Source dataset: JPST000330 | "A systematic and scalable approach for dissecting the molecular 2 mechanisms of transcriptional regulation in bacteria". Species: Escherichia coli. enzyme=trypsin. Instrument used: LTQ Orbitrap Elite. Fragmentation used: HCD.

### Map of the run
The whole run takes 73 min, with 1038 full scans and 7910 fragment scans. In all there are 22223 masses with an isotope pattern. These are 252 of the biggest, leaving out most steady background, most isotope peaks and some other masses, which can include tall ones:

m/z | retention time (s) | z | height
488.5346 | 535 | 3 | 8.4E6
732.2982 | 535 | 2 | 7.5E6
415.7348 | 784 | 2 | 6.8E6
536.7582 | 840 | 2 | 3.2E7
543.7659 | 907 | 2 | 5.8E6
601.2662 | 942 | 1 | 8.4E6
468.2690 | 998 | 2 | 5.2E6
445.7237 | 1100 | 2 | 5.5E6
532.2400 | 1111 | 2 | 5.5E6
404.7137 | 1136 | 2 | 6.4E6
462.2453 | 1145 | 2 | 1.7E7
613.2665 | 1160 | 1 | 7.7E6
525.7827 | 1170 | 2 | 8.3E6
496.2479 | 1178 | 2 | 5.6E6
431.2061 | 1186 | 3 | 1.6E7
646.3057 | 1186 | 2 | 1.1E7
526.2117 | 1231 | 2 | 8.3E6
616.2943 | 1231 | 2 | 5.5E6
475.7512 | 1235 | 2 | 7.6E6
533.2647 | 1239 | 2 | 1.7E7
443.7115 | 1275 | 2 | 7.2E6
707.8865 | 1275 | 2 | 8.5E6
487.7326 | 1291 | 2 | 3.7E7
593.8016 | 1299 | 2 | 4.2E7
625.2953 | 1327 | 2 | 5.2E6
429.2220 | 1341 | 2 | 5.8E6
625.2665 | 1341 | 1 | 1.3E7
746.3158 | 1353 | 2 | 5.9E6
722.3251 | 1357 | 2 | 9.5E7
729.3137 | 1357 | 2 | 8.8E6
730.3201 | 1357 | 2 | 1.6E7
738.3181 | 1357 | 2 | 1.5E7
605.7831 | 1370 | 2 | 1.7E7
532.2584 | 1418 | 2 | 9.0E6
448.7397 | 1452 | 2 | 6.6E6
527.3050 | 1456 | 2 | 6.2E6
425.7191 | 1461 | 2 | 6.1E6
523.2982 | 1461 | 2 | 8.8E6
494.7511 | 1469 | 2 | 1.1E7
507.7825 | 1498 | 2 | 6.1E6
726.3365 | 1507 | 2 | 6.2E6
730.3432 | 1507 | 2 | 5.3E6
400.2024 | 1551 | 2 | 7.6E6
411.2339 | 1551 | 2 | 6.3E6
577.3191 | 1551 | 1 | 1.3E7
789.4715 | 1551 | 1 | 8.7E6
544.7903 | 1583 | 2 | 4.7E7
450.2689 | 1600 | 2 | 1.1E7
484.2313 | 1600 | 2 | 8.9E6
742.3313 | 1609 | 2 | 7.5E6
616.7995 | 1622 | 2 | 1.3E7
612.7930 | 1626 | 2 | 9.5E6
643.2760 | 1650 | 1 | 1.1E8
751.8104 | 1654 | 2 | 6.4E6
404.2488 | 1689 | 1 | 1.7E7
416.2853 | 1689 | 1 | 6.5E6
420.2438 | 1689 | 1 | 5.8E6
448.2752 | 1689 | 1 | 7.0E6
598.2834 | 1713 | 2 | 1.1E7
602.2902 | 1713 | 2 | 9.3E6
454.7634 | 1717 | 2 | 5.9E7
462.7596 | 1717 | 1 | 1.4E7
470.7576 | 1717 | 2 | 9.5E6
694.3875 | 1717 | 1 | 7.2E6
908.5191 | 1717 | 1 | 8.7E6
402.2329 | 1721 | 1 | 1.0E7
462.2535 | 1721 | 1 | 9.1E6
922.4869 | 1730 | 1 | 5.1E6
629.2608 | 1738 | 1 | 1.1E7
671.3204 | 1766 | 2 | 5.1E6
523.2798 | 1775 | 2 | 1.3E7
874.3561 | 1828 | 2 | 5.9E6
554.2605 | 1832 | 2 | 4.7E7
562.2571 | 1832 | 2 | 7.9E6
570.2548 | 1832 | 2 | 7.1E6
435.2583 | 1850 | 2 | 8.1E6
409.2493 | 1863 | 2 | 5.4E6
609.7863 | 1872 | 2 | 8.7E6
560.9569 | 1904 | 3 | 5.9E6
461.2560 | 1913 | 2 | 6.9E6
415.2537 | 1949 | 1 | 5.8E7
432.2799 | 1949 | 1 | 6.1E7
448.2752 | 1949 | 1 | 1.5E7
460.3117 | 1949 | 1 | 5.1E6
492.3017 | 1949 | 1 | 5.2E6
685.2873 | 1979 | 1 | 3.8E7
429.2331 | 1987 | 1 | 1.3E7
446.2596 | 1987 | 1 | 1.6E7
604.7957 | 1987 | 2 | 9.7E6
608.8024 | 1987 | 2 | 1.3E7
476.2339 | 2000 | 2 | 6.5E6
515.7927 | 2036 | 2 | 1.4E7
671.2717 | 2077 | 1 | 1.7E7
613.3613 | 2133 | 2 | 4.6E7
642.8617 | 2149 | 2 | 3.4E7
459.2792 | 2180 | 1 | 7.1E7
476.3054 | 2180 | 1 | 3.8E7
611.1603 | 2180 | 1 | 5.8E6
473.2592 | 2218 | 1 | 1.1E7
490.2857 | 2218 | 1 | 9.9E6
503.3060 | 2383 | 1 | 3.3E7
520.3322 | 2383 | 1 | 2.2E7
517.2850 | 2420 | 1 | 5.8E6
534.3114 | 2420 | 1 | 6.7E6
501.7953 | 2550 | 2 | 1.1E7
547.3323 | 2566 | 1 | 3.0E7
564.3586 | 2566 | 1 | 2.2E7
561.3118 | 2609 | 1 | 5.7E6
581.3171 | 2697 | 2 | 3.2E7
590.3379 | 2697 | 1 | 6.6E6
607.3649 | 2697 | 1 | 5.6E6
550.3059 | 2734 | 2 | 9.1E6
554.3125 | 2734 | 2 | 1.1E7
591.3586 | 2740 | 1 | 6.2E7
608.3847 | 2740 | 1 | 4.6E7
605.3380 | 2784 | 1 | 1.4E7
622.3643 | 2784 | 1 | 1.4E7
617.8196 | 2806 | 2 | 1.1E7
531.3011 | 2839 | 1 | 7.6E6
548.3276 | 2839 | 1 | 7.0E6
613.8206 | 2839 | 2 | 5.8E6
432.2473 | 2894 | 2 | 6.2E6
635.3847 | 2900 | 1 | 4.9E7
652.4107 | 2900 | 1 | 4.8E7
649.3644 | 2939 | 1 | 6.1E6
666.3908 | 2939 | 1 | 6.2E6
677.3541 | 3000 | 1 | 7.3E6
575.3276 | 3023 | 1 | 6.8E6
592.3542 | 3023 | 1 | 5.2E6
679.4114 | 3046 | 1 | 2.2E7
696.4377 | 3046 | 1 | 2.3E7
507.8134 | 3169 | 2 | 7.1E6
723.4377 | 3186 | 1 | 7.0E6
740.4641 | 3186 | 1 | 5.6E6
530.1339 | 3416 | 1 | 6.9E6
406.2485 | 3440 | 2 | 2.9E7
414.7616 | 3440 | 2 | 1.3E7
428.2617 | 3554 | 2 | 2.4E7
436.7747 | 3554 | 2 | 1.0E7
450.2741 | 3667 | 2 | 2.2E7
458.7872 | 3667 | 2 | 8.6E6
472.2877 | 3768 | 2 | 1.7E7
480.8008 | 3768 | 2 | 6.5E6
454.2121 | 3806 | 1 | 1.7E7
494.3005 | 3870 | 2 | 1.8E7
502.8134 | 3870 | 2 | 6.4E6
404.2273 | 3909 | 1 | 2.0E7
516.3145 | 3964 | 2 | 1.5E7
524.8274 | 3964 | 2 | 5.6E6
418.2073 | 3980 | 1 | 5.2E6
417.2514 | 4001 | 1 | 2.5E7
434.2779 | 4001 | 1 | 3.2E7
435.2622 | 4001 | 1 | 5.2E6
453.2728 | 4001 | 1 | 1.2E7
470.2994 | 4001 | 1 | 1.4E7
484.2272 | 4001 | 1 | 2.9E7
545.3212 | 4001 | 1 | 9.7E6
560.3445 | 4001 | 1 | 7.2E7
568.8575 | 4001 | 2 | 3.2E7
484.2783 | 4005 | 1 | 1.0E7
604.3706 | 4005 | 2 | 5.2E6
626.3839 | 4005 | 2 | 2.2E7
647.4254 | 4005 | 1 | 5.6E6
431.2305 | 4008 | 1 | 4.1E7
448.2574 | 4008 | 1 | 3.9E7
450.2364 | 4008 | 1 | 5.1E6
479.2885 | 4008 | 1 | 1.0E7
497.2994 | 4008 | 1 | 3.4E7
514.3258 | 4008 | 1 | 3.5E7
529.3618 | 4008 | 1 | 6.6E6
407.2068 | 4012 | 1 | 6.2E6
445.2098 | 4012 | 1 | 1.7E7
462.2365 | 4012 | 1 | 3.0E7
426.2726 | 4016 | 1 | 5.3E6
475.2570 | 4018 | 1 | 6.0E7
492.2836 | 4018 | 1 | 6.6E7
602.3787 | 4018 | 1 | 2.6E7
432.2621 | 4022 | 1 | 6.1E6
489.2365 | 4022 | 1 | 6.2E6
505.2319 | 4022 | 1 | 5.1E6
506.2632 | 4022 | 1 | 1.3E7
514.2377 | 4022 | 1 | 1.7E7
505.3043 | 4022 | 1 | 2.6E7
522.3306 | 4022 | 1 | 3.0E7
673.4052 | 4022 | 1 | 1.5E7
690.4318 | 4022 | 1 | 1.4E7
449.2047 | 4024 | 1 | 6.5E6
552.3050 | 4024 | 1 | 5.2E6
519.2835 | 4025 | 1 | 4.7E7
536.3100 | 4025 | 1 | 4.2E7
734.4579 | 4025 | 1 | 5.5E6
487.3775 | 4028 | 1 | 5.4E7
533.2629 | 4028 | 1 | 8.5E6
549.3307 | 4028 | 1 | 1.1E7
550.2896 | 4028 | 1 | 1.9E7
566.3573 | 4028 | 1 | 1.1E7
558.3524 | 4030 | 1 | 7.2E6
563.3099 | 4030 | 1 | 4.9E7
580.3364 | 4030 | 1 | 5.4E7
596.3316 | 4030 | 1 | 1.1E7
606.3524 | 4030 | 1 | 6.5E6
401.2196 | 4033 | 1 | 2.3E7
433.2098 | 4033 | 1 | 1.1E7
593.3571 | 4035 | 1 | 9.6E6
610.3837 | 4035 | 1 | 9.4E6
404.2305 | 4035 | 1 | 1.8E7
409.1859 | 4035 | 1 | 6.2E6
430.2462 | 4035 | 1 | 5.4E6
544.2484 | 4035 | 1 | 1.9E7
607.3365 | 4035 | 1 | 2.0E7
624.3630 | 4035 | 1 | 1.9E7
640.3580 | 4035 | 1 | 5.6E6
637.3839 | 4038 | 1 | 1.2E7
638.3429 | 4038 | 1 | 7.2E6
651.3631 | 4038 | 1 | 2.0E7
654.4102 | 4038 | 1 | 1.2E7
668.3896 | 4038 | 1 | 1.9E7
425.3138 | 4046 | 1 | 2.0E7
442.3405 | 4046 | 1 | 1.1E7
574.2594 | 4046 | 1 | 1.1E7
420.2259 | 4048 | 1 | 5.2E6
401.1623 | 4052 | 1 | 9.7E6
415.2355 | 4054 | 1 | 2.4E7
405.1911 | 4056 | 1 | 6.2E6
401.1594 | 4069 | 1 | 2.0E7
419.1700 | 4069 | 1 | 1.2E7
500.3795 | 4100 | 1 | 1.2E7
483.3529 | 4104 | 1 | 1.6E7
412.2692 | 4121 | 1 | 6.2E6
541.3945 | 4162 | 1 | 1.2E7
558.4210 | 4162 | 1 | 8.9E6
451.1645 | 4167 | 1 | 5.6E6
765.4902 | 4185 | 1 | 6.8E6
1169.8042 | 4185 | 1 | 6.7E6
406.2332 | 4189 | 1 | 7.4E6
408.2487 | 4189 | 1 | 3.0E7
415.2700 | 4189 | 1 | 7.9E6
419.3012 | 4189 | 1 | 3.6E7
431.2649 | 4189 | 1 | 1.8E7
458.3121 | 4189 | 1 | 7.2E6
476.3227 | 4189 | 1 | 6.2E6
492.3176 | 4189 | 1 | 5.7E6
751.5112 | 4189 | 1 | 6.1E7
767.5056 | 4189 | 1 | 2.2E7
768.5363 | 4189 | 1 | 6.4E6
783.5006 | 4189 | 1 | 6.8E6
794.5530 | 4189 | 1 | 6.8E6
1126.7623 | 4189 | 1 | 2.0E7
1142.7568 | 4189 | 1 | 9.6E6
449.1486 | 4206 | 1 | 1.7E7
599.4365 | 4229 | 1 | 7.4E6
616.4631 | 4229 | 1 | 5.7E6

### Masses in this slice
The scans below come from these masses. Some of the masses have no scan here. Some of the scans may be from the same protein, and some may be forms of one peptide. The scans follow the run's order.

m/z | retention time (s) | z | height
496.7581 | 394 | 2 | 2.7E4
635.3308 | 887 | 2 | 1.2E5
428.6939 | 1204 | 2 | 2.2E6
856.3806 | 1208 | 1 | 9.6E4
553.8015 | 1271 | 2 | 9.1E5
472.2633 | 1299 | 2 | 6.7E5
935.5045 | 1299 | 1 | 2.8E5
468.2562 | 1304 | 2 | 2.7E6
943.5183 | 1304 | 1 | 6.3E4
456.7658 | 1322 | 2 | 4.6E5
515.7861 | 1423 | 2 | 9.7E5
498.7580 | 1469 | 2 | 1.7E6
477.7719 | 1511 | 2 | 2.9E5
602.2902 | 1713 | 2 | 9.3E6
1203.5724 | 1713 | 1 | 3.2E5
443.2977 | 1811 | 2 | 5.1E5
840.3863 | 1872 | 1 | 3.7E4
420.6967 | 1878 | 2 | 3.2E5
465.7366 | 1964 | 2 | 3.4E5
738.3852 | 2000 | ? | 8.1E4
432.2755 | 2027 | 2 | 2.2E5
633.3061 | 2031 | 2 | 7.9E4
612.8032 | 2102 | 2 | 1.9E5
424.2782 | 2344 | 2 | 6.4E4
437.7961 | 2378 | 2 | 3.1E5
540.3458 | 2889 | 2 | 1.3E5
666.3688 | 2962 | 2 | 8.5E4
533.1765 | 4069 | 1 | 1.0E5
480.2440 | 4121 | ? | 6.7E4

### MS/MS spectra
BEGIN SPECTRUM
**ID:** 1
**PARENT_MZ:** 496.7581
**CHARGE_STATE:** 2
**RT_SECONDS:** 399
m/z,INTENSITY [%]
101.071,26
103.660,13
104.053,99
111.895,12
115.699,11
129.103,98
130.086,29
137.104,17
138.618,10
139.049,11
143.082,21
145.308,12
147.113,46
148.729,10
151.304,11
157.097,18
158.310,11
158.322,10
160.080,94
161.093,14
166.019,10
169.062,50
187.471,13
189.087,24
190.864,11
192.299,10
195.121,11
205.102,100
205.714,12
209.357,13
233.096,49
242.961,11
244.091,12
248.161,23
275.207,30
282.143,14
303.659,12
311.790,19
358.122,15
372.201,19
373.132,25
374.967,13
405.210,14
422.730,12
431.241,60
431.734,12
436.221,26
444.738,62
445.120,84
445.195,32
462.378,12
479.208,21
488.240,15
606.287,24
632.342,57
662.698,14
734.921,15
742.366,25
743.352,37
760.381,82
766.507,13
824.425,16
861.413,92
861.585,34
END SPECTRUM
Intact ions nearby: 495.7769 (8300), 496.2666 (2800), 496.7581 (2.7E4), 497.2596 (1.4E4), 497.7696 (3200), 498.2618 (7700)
Top hit: MTQDELKK
Reliability: fairly confident, 90%
What each peak is: 101.071 -> imm(Q), 104.053 -> imm(M), 129.103 -> y1-18, 130.086 -> y1-17, 147.113 -> y1, 205.102 -> a2, 233.096 -> b2, 275.207 -> y2, 372.201 -> y6-17^2, 373.132 -> int. QDE, 422.730 -> y7-17^2, 431.241 -> y7^2, 431.734 -> y7^2 iso1, 488.240 -> precursor-17^2

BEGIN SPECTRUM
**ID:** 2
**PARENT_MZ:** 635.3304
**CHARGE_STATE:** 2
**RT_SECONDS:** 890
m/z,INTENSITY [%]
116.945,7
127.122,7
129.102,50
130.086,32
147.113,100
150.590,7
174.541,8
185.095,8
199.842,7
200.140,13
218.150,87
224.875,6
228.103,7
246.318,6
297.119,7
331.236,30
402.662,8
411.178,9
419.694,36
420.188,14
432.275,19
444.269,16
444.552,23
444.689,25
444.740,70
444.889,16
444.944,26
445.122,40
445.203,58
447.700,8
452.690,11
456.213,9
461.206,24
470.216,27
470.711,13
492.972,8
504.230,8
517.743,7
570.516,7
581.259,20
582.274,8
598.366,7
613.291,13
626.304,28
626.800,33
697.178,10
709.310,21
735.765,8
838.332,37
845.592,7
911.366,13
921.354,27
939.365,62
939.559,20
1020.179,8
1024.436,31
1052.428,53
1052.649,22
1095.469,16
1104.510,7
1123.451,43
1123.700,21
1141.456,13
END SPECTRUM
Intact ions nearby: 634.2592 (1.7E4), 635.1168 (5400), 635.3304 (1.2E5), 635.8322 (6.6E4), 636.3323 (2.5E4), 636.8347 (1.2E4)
Top hit: (-17.03)-QANRQQETLAK
Reliability: confident, 99%
What each peak is: 129.102 -> y1-18, 130.086 -> y1-17, 147.113 -> y1, 200.140 -> y2-18, 218.150 -> y2, 297.119 -> b3, 331.236 -> y3, 411.178 -> b7-17^2, 419.694 -> b7^2, 420.188 -> b7^2 iso1, 432.275 -> y4, 461.206 -> b8-18^2, 470.216 -> b8^2, 470.711 -> b8^2 iso1

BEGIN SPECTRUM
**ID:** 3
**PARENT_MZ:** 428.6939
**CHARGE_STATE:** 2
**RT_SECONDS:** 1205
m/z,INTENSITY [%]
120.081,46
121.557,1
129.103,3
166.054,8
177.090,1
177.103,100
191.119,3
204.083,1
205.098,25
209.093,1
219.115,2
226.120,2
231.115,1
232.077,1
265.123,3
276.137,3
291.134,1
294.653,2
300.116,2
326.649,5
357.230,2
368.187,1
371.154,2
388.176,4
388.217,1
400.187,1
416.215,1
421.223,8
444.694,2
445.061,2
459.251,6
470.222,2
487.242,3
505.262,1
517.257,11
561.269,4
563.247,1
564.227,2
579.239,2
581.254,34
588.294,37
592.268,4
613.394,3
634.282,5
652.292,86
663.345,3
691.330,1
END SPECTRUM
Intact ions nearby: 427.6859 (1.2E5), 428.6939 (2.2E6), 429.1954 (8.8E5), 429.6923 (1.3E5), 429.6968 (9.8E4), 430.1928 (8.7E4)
Top hit: GFAC(+57.02)RVM(+15.99)
Reliability: confident, 99%
What each peak is: 120.081 -> imm(F), 166.054 -> y1, 177.103 -> a2, 191.119 -> int. FA-28, 204.083 -> int. AC(+57.02)-28, 205.098 -> b2, 219.115 -> int. FA, 232.077 -> int. AC(+57.02), 265.123 -> y2, 276.137 -> b3, 291.134 -> y4^2, 294.653 -> y5-64^2, 326.649 -> y5^2, 357.230 -> y3-64, 368.187 -> y6-64^2, 388.176 -> int. AC(+57.02)R, 400.187 -> y6^2, 416.215 -> int. C(+57.02)RV, 421.223 -> y3, 487.242 -> int. AC(+57.02)RV, 517.257 -> y4-64, 563.247 -> y4-18, 564.227 -> y4-17, 581.254 -> y4, 588.294 -> y5-64, 592.268 -> b5, 652.292 -> y5, 663.345 -> a6, 691.330 -> b6

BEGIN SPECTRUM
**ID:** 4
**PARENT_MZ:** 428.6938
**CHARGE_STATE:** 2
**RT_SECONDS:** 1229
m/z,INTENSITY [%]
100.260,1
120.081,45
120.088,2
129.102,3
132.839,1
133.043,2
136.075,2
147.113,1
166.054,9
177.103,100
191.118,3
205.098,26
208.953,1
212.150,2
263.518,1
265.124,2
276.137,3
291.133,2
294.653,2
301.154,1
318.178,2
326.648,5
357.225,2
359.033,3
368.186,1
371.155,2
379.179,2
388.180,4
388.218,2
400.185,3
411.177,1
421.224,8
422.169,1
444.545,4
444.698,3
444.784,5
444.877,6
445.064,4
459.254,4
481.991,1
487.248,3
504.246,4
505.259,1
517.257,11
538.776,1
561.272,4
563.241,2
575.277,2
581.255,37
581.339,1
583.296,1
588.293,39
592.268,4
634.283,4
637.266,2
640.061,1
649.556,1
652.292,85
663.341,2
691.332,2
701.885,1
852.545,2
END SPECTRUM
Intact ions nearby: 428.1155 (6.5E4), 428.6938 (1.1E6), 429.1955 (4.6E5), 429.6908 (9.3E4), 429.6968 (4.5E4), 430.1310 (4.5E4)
The same precursor as scan 3 and at about the same time. Shared peaks include scan 3's y1, y2, y3, y4, y4^2, y5, y5^2 and y6^2.
Top hit: GFAC(+57.02)RVM(+15.99)
Reliability: confident, 99%
What each peak is: 120.081 -> imm(F), 133.043 -> imm(C(cam)), 166.054 -> y1, 177.103 -> a2, 205.098 -> b2, 265.124 -> y2, 276.137 -> b3, 291.133 -> y4^2, 294.653 -> y5-64^2, 326.648 -> y5^2, 357.225 -> y3-64, 368.186 -> y6-64^2, 388.180 -> int. AC(+57.02)R, 400.185 -> y6^2, 421.224 -> y3, 487.248 -> int. AC(+57.02)RV, 517.257 -> y4-64, 563.241 -> y4-18, 581.255 -> y4, 588.293 -> y5-64, 592.268 -> b5, 652.292 -> y5, 663.341 -> a6, 691.332 -> b6

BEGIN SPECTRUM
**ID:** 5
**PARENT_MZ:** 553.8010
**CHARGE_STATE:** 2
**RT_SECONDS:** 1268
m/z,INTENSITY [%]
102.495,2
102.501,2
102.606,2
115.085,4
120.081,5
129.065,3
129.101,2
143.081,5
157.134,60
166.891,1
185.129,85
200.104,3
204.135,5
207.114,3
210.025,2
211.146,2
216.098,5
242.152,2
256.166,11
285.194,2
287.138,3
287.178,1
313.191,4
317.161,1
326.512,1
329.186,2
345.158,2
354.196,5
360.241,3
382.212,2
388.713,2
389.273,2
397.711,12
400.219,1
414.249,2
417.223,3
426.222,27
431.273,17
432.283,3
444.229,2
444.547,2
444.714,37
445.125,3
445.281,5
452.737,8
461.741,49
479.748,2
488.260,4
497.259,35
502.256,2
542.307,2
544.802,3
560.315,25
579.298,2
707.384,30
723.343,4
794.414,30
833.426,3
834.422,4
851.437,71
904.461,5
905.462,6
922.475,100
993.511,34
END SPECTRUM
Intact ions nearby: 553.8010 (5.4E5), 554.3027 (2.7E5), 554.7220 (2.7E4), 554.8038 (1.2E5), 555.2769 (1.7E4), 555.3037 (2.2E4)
Top hit: LAAGSFEARGK
Reliability: confident, 99%
What each peak is: 115.085 -> int. AA-28, 120.081 -> imm(F), 129.065 -> int. AG, 129.101 -> y1-18, 143.081 -> int. AA, 157.134 -> a2, 185.129 -> b2, 200.104 -> int. AAG, 204.135 -> y2, 216.098 -> int. AGS, 256.166 -> b3, 285.194 -> a4, 287.138 -> int. AAGS, 313.191 -> b4, 354.196 -> y6^2, 382.212 -> b5-18, 397.711 -> y7^2, 400.219 -> b5, 414.249 -> y4-17, 426.222 -> y8^2, 431.273 -> y4, 432.283 -> y4 iso1, 452.737 -> y9-18^2, 461.741 -> y9^2, 497.259 -> y10^2, 542.307 -> y5-18, 544.802 -> precursor-18^2, 560.315 -> y5, 707.384 -> y6, 794.414 -> y7, 833.426 -> y8-18, 851.437 -> y8, 904.461 -> y9-18, 922.475 -> y9, 993.511 -> y10

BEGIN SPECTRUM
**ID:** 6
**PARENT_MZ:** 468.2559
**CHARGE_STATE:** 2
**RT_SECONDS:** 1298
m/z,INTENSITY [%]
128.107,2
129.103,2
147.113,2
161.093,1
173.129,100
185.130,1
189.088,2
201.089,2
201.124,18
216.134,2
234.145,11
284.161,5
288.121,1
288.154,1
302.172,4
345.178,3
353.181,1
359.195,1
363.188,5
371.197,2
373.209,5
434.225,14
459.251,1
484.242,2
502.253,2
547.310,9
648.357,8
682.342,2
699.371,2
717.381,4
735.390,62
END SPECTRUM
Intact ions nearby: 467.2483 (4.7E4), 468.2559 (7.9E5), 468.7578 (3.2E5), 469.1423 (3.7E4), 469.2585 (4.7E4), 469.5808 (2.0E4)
Top hit: SISTIAESK
Reliability: confident, 99%
What each peak is: 129.103 -> y1-18, 147.113 -> y1, 161.093 -> int. ST-28, 173.129 -> a2, 185.130 -> int. IA, 189.088 -> int. ST, 201.089 -> int. AE, 201.124 -> b2, 216.134 -> y2-18, 234.145 -> y2, 284.161 -> int. IST-18, 288.121 -> int. AES, 288.154 -> b3, 302.172 -> int. IST, 345.178 -> y3-18, 359.195 -> y7-18^2, 363.188 -> y3, 371.197 -> b4-18, 373.209 -> int. STIA, 434.225 -> y4, 459.251 -> precursor-18^2, 547.310 -> y5, 648.357 -> y6, 717.381 -> y7-18, 735.390 -> y7

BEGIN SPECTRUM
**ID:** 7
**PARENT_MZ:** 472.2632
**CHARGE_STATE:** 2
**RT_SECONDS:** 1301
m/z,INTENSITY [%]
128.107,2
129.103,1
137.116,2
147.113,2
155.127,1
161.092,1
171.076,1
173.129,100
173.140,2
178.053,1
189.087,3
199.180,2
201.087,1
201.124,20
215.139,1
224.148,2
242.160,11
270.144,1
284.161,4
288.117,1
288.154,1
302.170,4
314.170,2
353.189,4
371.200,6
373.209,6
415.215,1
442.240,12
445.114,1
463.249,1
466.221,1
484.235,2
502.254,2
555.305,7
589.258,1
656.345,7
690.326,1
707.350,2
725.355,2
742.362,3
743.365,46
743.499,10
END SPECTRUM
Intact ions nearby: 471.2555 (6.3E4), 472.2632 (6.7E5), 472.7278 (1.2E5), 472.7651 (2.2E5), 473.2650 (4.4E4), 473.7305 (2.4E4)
Against scan 6, the neutral mass is about 8.01 Da heavier. Shared peaks include scan 6's b2 and b3. Shifted by that mass: scan 6's y1 to 155.127, y2 to 242.160, y3 to 371.200, y4 to 442.240.
Top hit: SISTIAESK(+8.01)
Reliability: confident, 99%
What each peak is: 137.116 -> y1-18, 155.127 -> y1, 161.092 -> int. ST-28, 171.076 -> int. ST-18, 173.129 -> a2, 189.087 -> int. ST, 201.087 -> int. AE, 201.124 -> b2, 215.139 -> int. TI, 224.148 -> y2-18, 242.160 -> y2, 270.144 -> b3-18, 284.161 -> int. IST-18, 288.117 -> int. AES, 288.154 -> b3, 302.170 -> int. IST, 314.170 -> int. IAE, 353.189 -> y3-18, 371.200 -> y3, 373.209 -> int. STIA, 415.215 -> int. TIAE, 442.240 -> y4, 463.249 -> precursor-18^2

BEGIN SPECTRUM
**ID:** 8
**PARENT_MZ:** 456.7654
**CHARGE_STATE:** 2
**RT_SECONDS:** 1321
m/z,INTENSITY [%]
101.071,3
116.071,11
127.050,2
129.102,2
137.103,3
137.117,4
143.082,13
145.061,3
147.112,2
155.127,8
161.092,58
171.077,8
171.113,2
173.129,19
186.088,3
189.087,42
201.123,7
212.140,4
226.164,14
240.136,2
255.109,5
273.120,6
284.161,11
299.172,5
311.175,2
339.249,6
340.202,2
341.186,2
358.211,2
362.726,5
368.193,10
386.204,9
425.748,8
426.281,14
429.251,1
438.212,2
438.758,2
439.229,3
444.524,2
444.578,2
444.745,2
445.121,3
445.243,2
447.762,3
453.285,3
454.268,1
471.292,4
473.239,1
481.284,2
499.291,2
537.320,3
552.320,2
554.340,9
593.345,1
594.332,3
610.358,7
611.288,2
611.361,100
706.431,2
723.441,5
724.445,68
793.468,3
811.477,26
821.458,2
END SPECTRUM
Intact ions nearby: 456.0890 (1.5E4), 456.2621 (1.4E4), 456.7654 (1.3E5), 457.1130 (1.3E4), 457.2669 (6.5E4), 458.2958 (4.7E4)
Top hit: TSLGQSIAK(+8.01)
Reliability: confident, 99%
What each peak is: 101.071 -> imm(Q), 137.117 -> y1-18, 155.127 -> y1, 161.092 -> a2, 171.077 -> b2-18, 171.113 -> int. LG, 173.129 -> int. SL-28, 186.088 -> int. GQ, 189.087 -> b2, 201.123 -> int. SL, 226.164 -> y2, 255.109 -> int. GQS-18, 273.120 -> int. GQS, 284.161 -> b3-18, 299.172 -> int. LGQ, 339.249 -> y3, 341.186 -> b4-18, 362.726 -> y7^2, 386.204 -> int. SLGQ, 426.281 -> y4, 447.762 -> precursor-18^2, 554.340 -> y5, 593.345 -> y6-18, 594.332 -> y6-17, 611.361 -> y6, 706.431 -> y7-18, 724.445 -> y7, 793.468 -> y8-18, 811.477 -> y8

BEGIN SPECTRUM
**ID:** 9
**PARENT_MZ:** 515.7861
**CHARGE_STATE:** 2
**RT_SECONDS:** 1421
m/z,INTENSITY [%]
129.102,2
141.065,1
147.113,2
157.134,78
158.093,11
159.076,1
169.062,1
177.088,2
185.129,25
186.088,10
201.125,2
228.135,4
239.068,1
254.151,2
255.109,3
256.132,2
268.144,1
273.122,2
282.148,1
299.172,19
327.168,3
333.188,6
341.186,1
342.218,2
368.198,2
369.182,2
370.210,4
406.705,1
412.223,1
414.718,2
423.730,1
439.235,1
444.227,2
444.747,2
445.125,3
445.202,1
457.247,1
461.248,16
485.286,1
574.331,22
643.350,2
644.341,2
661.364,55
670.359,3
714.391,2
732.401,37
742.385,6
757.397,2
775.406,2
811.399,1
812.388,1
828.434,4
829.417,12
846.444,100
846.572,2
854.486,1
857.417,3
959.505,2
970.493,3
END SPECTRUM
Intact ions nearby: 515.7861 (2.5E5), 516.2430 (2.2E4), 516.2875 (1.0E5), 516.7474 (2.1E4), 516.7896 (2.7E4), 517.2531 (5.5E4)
Top hit: AINASLQRSA
Reliability: confident, 99%
What each peak is: 157.134 -> a2, 158.093 -> int. NA-28, 159.076 -> y2-18, 177.088 -> y2, 185.129 -> b2, 186.088 -> int. NA, 201.125 -> int. SL, 228.135 -> int. IN, 255.109 -> int. NAS-18, 273.122 -> int. NAS, 282.148 -> b3-17, 299.172 -> b3, 333.188 -> y3, 342.218 -> a4, 370.210 -> b4, 414.718 -> y8-18^2, 423.730 -> y8^2, 439.235 -> b5-18, 461.248 -> y4, 485.286 -> int. SLQR, 574.331 -> y5, 643.350 -> y6-18, 644.341 -> y6-17, 661.364 -> y6, 714.391 -> y7-18, 732.401 -> y7, 828.434 -> y8-18, 829.417 -> y8-17, 846.444 -> y8, 854.486 -> b8

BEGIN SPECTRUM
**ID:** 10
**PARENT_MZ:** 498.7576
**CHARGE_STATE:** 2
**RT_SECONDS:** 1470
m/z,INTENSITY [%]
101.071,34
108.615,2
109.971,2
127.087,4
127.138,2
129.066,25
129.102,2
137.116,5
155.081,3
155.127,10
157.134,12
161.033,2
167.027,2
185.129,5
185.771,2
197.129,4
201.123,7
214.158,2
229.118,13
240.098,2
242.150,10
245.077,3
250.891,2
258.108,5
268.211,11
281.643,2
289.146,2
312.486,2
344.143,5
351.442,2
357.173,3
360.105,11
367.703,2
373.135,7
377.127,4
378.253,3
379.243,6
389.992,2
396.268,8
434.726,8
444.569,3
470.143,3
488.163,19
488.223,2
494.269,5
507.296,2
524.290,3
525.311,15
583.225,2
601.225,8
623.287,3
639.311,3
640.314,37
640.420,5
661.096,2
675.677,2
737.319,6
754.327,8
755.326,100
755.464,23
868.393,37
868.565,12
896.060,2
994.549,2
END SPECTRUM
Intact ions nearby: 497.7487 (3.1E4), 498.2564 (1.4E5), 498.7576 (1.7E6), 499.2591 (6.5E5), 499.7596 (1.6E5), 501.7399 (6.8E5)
Top hit: GALDDEQLK(+8.01)
Reliability: confident, 99%
What each peak is: 101.071 -> a2, 129.066 -> b2, 137.116 -> y1-18, 155.127 -> y1, 214.158 -> a3, 242.150 -> b3, 268.211 -> y2, 344.143 -> int. LDD, 357.173 -> b4, 360.105 -> int. DDE, 373.135 -> int. DEQ, 378.253 -> y3-18, 379.243 -> y3-17, 396.268 -> y3, 434.726 -> y7^2, 488.163 -> int. DDEQ, 507.296 -> y4-18, 525.311 -> y4, 583.225 -> b6-18

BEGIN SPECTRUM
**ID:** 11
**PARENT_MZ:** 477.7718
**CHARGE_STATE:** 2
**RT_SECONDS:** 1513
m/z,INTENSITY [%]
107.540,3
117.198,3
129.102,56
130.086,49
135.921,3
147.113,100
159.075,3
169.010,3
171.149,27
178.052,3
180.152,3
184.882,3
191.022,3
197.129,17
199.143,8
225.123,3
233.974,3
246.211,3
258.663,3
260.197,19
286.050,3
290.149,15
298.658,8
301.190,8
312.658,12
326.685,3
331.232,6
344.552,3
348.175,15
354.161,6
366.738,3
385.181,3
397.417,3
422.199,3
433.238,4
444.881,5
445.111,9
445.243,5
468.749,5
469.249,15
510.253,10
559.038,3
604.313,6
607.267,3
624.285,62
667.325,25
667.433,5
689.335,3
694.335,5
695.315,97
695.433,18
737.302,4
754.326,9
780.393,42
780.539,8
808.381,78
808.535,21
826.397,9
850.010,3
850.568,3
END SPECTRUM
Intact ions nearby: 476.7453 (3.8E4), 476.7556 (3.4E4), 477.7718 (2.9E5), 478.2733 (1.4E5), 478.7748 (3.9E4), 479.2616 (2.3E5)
Top hit: (-17.03)-QIERNALK
Reliability: confident, 99%
What each peak is: 129.102 -> y1-18, 130.086 -> y1-17, 147.113 -> y1, 197.129 -> a2, 225.123 -> b2, 260.197 -> y2, 301.190 -> y5^2, 312.658 -> b5^2, 331.232 -> y3, 348.175 -> b6^2, 354.161 -> b3, 468.749 -> precursor-18^2, 469.249 -> precursor-17^2, 510.253 -> b4, 607.267 -> b5-17, 624.285 -> b5

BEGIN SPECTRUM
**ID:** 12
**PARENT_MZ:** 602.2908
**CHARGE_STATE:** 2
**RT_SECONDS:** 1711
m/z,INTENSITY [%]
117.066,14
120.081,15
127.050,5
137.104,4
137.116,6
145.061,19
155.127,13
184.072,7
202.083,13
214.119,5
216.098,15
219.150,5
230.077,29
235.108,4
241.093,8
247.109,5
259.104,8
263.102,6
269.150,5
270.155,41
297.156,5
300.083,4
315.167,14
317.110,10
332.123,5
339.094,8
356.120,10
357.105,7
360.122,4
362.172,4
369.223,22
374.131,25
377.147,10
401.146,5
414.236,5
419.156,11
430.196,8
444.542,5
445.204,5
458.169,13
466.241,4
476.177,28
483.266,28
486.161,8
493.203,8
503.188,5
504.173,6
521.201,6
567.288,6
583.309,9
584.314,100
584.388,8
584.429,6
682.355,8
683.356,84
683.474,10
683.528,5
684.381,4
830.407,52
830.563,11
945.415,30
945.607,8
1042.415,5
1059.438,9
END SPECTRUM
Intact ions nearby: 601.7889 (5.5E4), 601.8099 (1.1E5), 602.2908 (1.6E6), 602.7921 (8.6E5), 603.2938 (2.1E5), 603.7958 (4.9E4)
Top hit: GSNDFVTNVDK(+8.01)
Reliability: confident, 99%
What each peak is: 117.066 -> a2, 120.081 -> imm(F), 127.050 -> b2-18, 137.116 -> y1-18, 145.061 -> b2, 155.127 -> y1, 184.072 -> int. SN-18, 202.083 -> int. SN, 214.119 -> int. NV, 216.098 -> int. TN, 230.077 -> int. ND, 235.108 -> int. DF-28, 241.093 -> b3-18, 259.104 -> b3, 263.102 -> int. DF, 270.155 -> y2, 297.156 -> int. VTN-18, 315.167 -> int. VTN, 317.110 -> int. SND, 356.120 -> b4-18, 357.105 -> b4-17, 362.172 -> int. DFV, 369.223 -> y3, 374.131 -> b4, 377.147 -> int. NDF, 414.236 -> int. VTNV, 430.196 -> int. TNVD, 466.241 -> y4-17, 483.266 -> y4, 493.203 -> a5, 503.188 -> b5-18, 504.173 -> b5-17, 521.201 -> b5, 567.288 -> y5-17, 584.314 -> y5

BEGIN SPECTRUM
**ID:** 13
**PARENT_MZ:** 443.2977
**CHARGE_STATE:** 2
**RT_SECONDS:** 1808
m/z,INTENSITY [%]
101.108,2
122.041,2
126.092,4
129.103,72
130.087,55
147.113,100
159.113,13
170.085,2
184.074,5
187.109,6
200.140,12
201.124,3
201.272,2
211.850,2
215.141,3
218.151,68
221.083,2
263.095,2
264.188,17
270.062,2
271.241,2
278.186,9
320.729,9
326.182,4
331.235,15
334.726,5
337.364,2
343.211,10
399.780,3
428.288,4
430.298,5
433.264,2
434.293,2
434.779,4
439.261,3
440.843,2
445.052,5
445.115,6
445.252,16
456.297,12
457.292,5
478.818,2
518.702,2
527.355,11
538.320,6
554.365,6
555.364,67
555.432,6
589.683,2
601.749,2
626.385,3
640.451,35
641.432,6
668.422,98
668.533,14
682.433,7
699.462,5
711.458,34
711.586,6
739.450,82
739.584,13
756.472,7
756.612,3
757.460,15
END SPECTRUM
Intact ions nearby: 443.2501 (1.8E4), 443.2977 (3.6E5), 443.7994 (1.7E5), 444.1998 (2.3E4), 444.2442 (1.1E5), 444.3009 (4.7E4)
Top hit: SVRLVLAK
Reliability: confident, 99%
What each peak is: 101.108 -> imm(K), 129.103 -> y1-18, 130.087 -> y1-17, 147.113 -> y1, 159.113 -> a2, 187.109 -> b2, 200.140 -> y2-18, 201.124 -> y2-17, 218.151 -> y2, 278.186 -> b5^2, 326.182 -> b3-17, 331.235 -> y3, 334.726 -> b6^2, 343.211 -> b3, 399.780 -> y7^2, 430.298 -> y4, 434.293 -> precursor-18^2, 434.779 -> precursor-17^2, 439.261 -> b4-17, 456.297 -> b4, 457.292 -> b4 iso1, 555.364 -> b5

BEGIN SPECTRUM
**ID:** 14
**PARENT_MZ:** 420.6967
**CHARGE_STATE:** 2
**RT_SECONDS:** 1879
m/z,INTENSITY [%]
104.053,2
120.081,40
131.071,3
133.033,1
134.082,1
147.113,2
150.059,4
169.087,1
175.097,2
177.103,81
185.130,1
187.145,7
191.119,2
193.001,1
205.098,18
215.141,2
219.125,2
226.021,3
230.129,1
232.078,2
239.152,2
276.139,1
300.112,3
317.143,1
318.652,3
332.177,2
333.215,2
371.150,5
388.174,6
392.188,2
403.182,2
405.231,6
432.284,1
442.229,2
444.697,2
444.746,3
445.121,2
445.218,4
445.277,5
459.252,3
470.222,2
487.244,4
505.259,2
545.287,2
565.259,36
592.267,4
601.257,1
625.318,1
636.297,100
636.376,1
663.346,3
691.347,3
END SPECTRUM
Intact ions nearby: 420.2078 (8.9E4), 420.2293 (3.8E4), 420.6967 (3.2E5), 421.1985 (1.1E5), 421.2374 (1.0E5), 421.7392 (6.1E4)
Compared with scan 4, the neutral mass is about 15.99 Da lighter. Shared peaks include scan 4's b2, b3 and b5. Moved by the same mass, divided by the ion's charge: scan 4's y1 to 150.059, y3 to 405.231, y4 to 565.259, y5 to 636.297, y5^2 to 318.652.
Top hit: GFAC(+57.02)RVM
Reliability: confident, 99%
What each peak is: 104.053 -> imm(M), 120.081 -> imm(F), 150.059 -> y1, 177.103 -> a2, 205.098 -> b2, 232.078 -> int. AC(+57.02), 276.139 -> b3, 317.143 -> int. C(+57.02)R, 318.652 -> y5^2, 388.174 -> int. AC(+57.02)R, 392.188 -> y6^2, 405.231 -> y3, 487.244 -> int. AC(+57.02)RV, 565.259 -> y4, 592.267 -> b5, 636.297 -> y5

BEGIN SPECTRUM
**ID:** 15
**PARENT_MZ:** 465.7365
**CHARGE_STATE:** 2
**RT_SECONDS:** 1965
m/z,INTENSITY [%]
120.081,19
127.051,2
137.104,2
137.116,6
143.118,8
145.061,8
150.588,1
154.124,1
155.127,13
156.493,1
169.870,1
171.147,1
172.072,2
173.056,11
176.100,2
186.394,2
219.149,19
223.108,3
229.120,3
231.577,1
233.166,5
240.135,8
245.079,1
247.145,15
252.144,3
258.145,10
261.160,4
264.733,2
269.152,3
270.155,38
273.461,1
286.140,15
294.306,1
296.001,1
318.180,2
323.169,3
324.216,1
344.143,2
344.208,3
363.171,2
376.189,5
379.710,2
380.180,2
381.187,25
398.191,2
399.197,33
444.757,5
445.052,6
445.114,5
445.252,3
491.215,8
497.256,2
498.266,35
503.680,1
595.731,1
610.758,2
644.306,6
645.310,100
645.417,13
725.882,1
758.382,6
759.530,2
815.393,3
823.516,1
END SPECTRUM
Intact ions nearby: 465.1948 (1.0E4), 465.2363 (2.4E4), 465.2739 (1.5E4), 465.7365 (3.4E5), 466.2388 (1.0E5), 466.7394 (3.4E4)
Top hit: DGIFVEDK(+8.01)
Reliability: confident, 99%
What each peak is: 120.081 -> imm(F), 137.116 -> y1-18, 145.061 -> a2, 155.127 -> y1, 173.056 -> b2, 219.149 -> int. FV-28, 229.120 -> int. VE, 233.166 -> int. IF-28, 245.079 -> int. ED, 247.145 -> int. FV, 252.144 -> y2-18, 258.145 -> a3, 261.160 -> int. IF, 270.155 -> y2, 286.140 -> b3, 318.180 -> int. GIF, 323.169 -> y5^2, 344.143 -> int. VED, 376.189 -> int. FVE, 379.710 -> y6^2, 381.187 -> y3-18, 399.197 -> y3, 491.215 -> int. FVED, 498.266 -> y4

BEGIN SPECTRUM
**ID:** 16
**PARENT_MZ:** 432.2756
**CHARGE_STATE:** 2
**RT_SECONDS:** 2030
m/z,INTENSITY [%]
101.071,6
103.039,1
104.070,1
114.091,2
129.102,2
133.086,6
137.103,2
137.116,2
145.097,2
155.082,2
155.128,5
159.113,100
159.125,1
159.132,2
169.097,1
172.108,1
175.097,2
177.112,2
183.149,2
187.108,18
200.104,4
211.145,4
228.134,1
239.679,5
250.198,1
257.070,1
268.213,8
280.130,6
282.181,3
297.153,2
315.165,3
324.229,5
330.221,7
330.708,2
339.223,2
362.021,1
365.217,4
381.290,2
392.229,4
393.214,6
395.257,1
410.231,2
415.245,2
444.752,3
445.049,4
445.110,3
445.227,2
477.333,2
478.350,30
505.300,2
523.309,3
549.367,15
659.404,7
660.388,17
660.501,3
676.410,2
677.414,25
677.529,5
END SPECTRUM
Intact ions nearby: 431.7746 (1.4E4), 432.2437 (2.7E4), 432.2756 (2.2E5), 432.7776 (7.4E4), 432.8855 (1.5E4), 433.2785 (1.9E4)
Top hit: SVQAPLLK(+8.01)
Reliability: confident, 99%
What each peak is: 101.071 -> imm(Q), 137.116 -> y1-18, 155.128 -> y1, 159.113 -> a2, 169.097 -> b2-18, 172.108 -> int. QA-28, 183.149 -> int. PL-28, 187.108 -> b2, 200.104 -> int. QA, 211.145 -> int. PL, 228.134 -> int. VQ, 239.679 -> y4^2, 250.198 -> y2-18, 268.213 -> y2, 282.181 -> int. APL, 297.153 -> b3-18, 315.165 -> b3, 324.229 -> int. PLL, 330.708 -> y6-17^2, 339.223 -> y6^2, 381.290 -> y3, 478.350 -> y4

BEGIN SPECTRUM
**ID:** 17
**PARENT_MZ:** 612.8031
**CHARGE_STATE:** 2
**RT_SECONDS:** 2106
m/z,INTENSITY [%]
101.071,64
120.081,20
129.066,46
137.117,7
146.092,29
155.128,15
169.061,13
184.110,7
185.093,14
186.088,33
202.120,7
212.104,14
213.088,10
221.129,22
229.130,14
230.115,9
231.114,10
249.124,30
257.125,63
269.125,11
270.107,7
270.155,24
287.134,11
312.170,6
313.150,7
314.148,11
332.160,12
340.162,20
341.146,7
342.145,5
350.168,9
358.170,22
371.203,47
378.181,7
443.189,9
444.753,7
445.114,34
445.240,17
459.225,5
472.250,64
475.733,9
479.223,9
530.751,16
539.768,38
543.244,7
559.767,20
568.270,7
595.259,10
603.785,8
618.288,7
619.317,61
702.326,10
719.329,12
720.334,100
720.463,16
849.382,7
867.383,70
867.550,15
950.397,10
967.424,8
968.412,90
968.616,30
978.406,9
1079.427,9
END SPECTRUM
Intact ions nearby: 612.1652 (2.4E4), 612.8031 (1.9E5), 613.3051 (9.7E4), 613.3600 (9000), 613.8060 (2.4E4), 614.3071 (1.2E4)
Top hit: AGQTFTFTTDK(+8.01)
Reliability: confident, 99%
What each peak is: 101.071 -> a2, 120.081 -> imm(F), 129.066 -> b2, 137.117 -> y1-18, 155.128 -> y1, 229.130 -> a3, 257.125 -> b3, 269.125 -> int. GQT-18, 270.155 -> y2, 287.134 -> int. GQT, 332.160 -> int. TFT-18, 340.162 -> b4-18, 341.146 -> b4-17, 350.168 -> int. TFT, 358.170 -> b4, 371.203 -> y3, 472.250 -> y4, 539.768 -> y9-18^2, 619.317 -> y5

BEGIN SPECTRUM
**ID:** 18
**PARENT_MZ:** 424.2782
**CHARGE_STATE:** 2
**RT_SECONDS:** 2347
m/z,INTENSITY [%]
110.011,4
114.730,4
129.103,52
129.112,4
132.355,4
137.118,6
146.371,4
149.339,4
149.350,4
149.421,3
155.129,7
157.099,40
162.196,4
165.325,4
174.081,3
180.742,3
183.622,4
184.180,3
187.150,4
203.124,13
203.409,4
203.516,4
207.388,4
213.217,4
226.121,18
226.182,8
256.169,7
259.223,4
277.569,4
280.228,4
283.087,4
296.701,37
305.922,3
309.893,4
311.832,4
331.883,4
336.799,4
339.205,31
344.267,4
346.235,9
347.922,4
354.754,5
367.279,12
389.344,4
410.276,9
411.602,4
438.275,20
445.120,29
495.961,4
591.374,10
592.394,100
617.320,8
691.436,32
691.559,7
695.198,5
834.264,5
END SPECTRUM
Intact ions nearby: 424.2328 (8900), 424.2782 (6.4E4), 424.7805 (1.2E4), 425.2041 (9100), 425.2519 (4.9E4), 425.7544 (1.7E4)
Top hit: GVVPQLVK(+8.01)
Reliability: confident, 98%
What each peak is: 129.103 -> a2, 137.118 -> y1-18, 155.129 -> y1, 157.099 -> b2, 226.121 -> int. PQ, 256.169 -> b3, 296.701 -> y5^2, 339.205 -> int. PQL, 346.235 -> y6^2, 367.279 -> y3, 438.275 -> int. VPQL, 592.394 -> y5

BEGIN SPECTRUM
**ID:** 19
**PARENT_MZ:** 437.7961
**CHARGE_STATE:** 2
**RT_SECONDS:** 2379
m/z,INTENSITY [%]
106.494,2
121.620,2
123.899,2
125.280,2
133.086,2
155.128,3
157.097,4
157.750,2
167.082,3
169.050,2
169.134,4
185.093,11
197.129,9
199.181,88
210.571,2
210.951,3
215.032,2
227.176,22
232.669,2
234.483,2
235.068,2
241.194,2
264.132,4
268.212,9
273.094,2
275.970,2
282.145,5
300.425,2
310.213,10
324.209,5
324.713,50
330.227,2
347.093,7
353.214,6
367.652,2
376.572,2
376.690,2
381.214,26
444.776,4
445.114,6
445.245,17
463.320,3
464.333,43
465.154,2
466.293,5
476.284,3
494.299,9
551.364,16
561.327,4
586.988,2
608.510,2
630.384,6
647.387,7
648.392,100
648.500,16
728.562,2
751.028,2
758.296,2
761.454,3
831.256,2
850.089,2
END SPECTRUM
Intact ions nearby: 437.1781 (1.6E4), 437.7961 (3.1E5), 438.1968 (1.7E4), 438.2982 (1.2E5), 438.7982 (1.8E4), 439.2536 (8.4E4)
Top hit: ILPSPVIK(+8.01)
Reliability: confident, 99%
What each peak is: 155.128 -> y1, 157.097 -> int. PS-28, 167.082 -> int. PS-18, 169.134 -> int. PV-28, 185.093 -> int. PS, 197.129 -> int. PV, 199.181 -> a2, 227.176 -> b2, 232.669 -> y4^2, 264.132 -> int. PSP-18, 268.212 -> y2, 282.145 -> int. PSP, 310.213 -> int. PVI, 324.713 -> y6^2, 381.214 -> int. PSPV, 464.333 -> y4, 494.299 -> int. PSPVI, 551.364 -> y5

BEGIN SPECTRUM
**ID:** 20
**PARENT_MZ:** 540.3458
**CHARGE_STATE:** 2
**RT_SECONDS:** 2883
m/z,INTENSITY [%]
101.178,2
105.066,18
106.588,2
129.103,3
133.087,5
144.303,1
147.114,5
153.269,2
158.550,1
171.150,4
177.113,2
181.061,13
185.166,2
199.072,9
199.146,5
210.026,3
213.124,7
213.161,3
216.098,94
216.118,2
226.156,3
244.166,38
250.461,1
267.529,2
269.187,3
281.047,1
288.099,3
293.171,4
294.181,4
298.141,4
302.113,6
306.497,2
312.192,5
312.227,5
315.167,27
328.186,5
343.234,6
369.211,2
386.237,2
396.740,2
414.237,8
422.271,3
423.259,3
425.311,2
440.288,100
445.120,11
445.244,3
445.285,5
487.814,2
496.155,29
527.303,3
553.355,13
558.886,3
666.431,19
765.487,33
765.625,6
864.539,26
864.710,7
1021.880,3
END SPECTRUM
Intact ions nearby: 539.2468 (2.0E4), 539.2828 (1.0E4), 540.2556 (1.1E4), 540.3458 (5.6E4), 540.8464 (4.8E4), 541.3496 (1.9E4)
Top hit: SQVVLLPPVK
Reliability: fairly confident, 95%
What each peak is: 129.103 -> y1-18, 147.114 -> y1, 171.150 -> int. VV-28, 185.166 -> int. VL-28, 199.072 -> b2-17, 199.146 -> int. VV, 213.161 -> int. VL, 216.098 -> b2, 294.181 -> int. PPV, 298.141 -> b3-17, 312.227 -> int. VVL, 315.167 -> b3, 343.234 -> y3, 386.237 -> a4, 414.237 -> b4, 422.271 -> y4-18, 423.259 -> y4-17, 425.311 -> int. VVLL, 440.288 -> y4

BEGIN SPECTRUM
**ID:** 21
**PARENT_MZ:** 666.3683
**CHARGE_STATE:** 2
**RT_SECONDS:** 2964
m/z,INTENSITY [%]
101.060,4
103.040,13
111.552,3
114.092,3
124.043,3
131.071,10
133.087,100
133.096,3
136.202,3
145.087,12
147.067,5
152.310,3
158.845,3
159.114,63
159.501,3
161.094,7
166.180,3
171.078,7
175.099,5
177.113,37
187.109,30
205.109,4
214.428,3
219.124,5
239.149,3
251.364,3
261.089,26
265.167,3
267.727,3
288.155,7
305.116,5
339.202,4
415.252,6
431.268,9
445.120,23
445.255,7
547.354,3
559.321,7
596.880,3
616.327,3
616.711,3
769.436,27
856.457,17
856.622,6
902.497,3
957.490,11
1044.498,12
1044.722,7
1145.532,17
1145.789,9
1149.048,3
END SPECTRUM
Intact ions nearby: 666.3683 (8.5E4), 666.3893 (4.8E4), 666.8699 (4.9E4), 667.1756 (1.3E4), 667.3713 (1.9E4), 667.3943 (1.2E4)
Top hit: SVTSTSPLQYLK(+8.01)
Reliability: tentative, 60%
Alternative assignments: other, tentative, 40%
What each peak is: 159.114 -> a2, 187.109 -> b2, 288.155 -> b3, 339.202 -> int. PLQ, 431.268 -> y3, 559.321 -> y4

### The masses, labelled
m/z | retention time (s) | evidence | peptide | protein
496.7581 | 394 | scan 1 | MTQDELKK | rpiA
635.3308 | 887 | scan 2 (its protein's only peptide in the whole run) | (-17.03)-QANRQQETLAK | hemX (rests on one peptide)
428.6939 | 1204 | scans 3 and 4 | GFAC(+57.02)RVM(+15.99) | rlmI
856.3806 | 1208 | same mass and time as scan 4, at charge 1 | GFAC(+57.02)RVM(+15.99) | rlmI
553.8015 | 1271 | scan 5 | LAAGSFEARGK | serA
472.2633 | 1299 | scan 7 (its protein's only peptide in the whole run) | SISTIAESK(+8.01) | gadB (rests on one peptide)
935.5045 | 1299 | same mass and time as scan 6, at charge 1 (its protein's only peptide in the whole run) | SISTIAESK | gadB (rests on one peptide)
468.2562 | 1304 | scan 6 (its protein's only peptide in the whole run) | SISTIAESK | gadB (rests on one peptide)
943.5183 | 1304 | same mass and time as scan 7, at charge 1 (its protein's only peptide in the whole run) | SISTIAESK(+8.01) | gadB (rests on one peptide)
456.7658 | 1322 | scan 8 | TSLGQSIAK(+8.01) | lon
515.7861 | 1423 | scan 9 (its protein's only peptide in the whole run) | AINASLQRSA | pyrF (rests on one peptide)
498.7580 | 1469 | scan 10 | GALDDEQLK(+8.01) | serA
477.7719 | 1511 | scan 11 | (-17.03)-QIERNALK | lon
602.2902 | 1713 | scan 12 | GSNDFVTNVDK(+8.01) | suhB
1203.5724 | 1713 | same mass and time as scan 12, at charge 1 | GSNDFVTNVDK(+8.01) | suhB
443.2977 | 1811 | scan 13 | SVRLVLAK | rlmI
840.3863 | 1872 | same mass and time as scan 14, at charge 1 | GFAC(+57.02)RVM | rlmI
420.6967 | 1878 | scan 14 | GFAC(+57.02)RVM | rlmI
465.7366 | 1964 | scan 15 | DGIFVEDK(+8.01) | metQ
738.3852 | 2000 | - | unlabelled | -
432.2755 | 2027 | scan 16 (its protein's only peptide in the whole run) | SVQAPLLK(+8.01) | rluC (rests on one peptide)
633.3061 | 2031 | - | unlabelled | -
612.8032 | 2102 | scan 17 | AGQTFTFTTDK(+8.01) | pykF
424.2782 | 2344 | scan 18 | GVVPQLVK(+8.01) | pykF
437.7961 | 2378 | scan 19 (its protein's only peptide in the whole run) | ILPSPVIK(+8.01) | rdgC (rests on one peptide)
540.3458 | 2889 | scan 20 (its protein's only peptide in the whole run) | SQVVLLPPVK | hsdS (rests on one peptide)
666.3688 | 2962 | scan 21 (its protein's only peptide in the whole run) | SVTSTSPLQYLK(+8.01) (uncertain) | yqhC, if the peptide is right (rests on one peptide)
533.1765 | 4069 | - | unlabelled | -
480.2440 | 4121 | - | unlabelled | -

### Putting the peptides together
- Scans 3, 4, 13 and 14: 2 peptides of Ribosomal RNA large subunit methyltransferase I (rlmI, Q8XD85). These scans cover residues 2-9 and 390-396 of its 396 residues.
- Scans 5 and 10: 2 peptides of D-3-phosphoglycerate dehydrogenase (serA, P0A9T2). These scans cover residues 40-48 and 142-152 of its 410 residues.
- Scans 8 and 11: 2 peptides of Lon protease (lon, P0A9M0). These scans cover residues 363-371 and 510-517 of its 784 residues.
- Scans 17 and 18: 2 peptides of Pyruvate kinase I (pykF, P0AD62). These scans cover residues 87-97 and 414-421 of its 470 residues.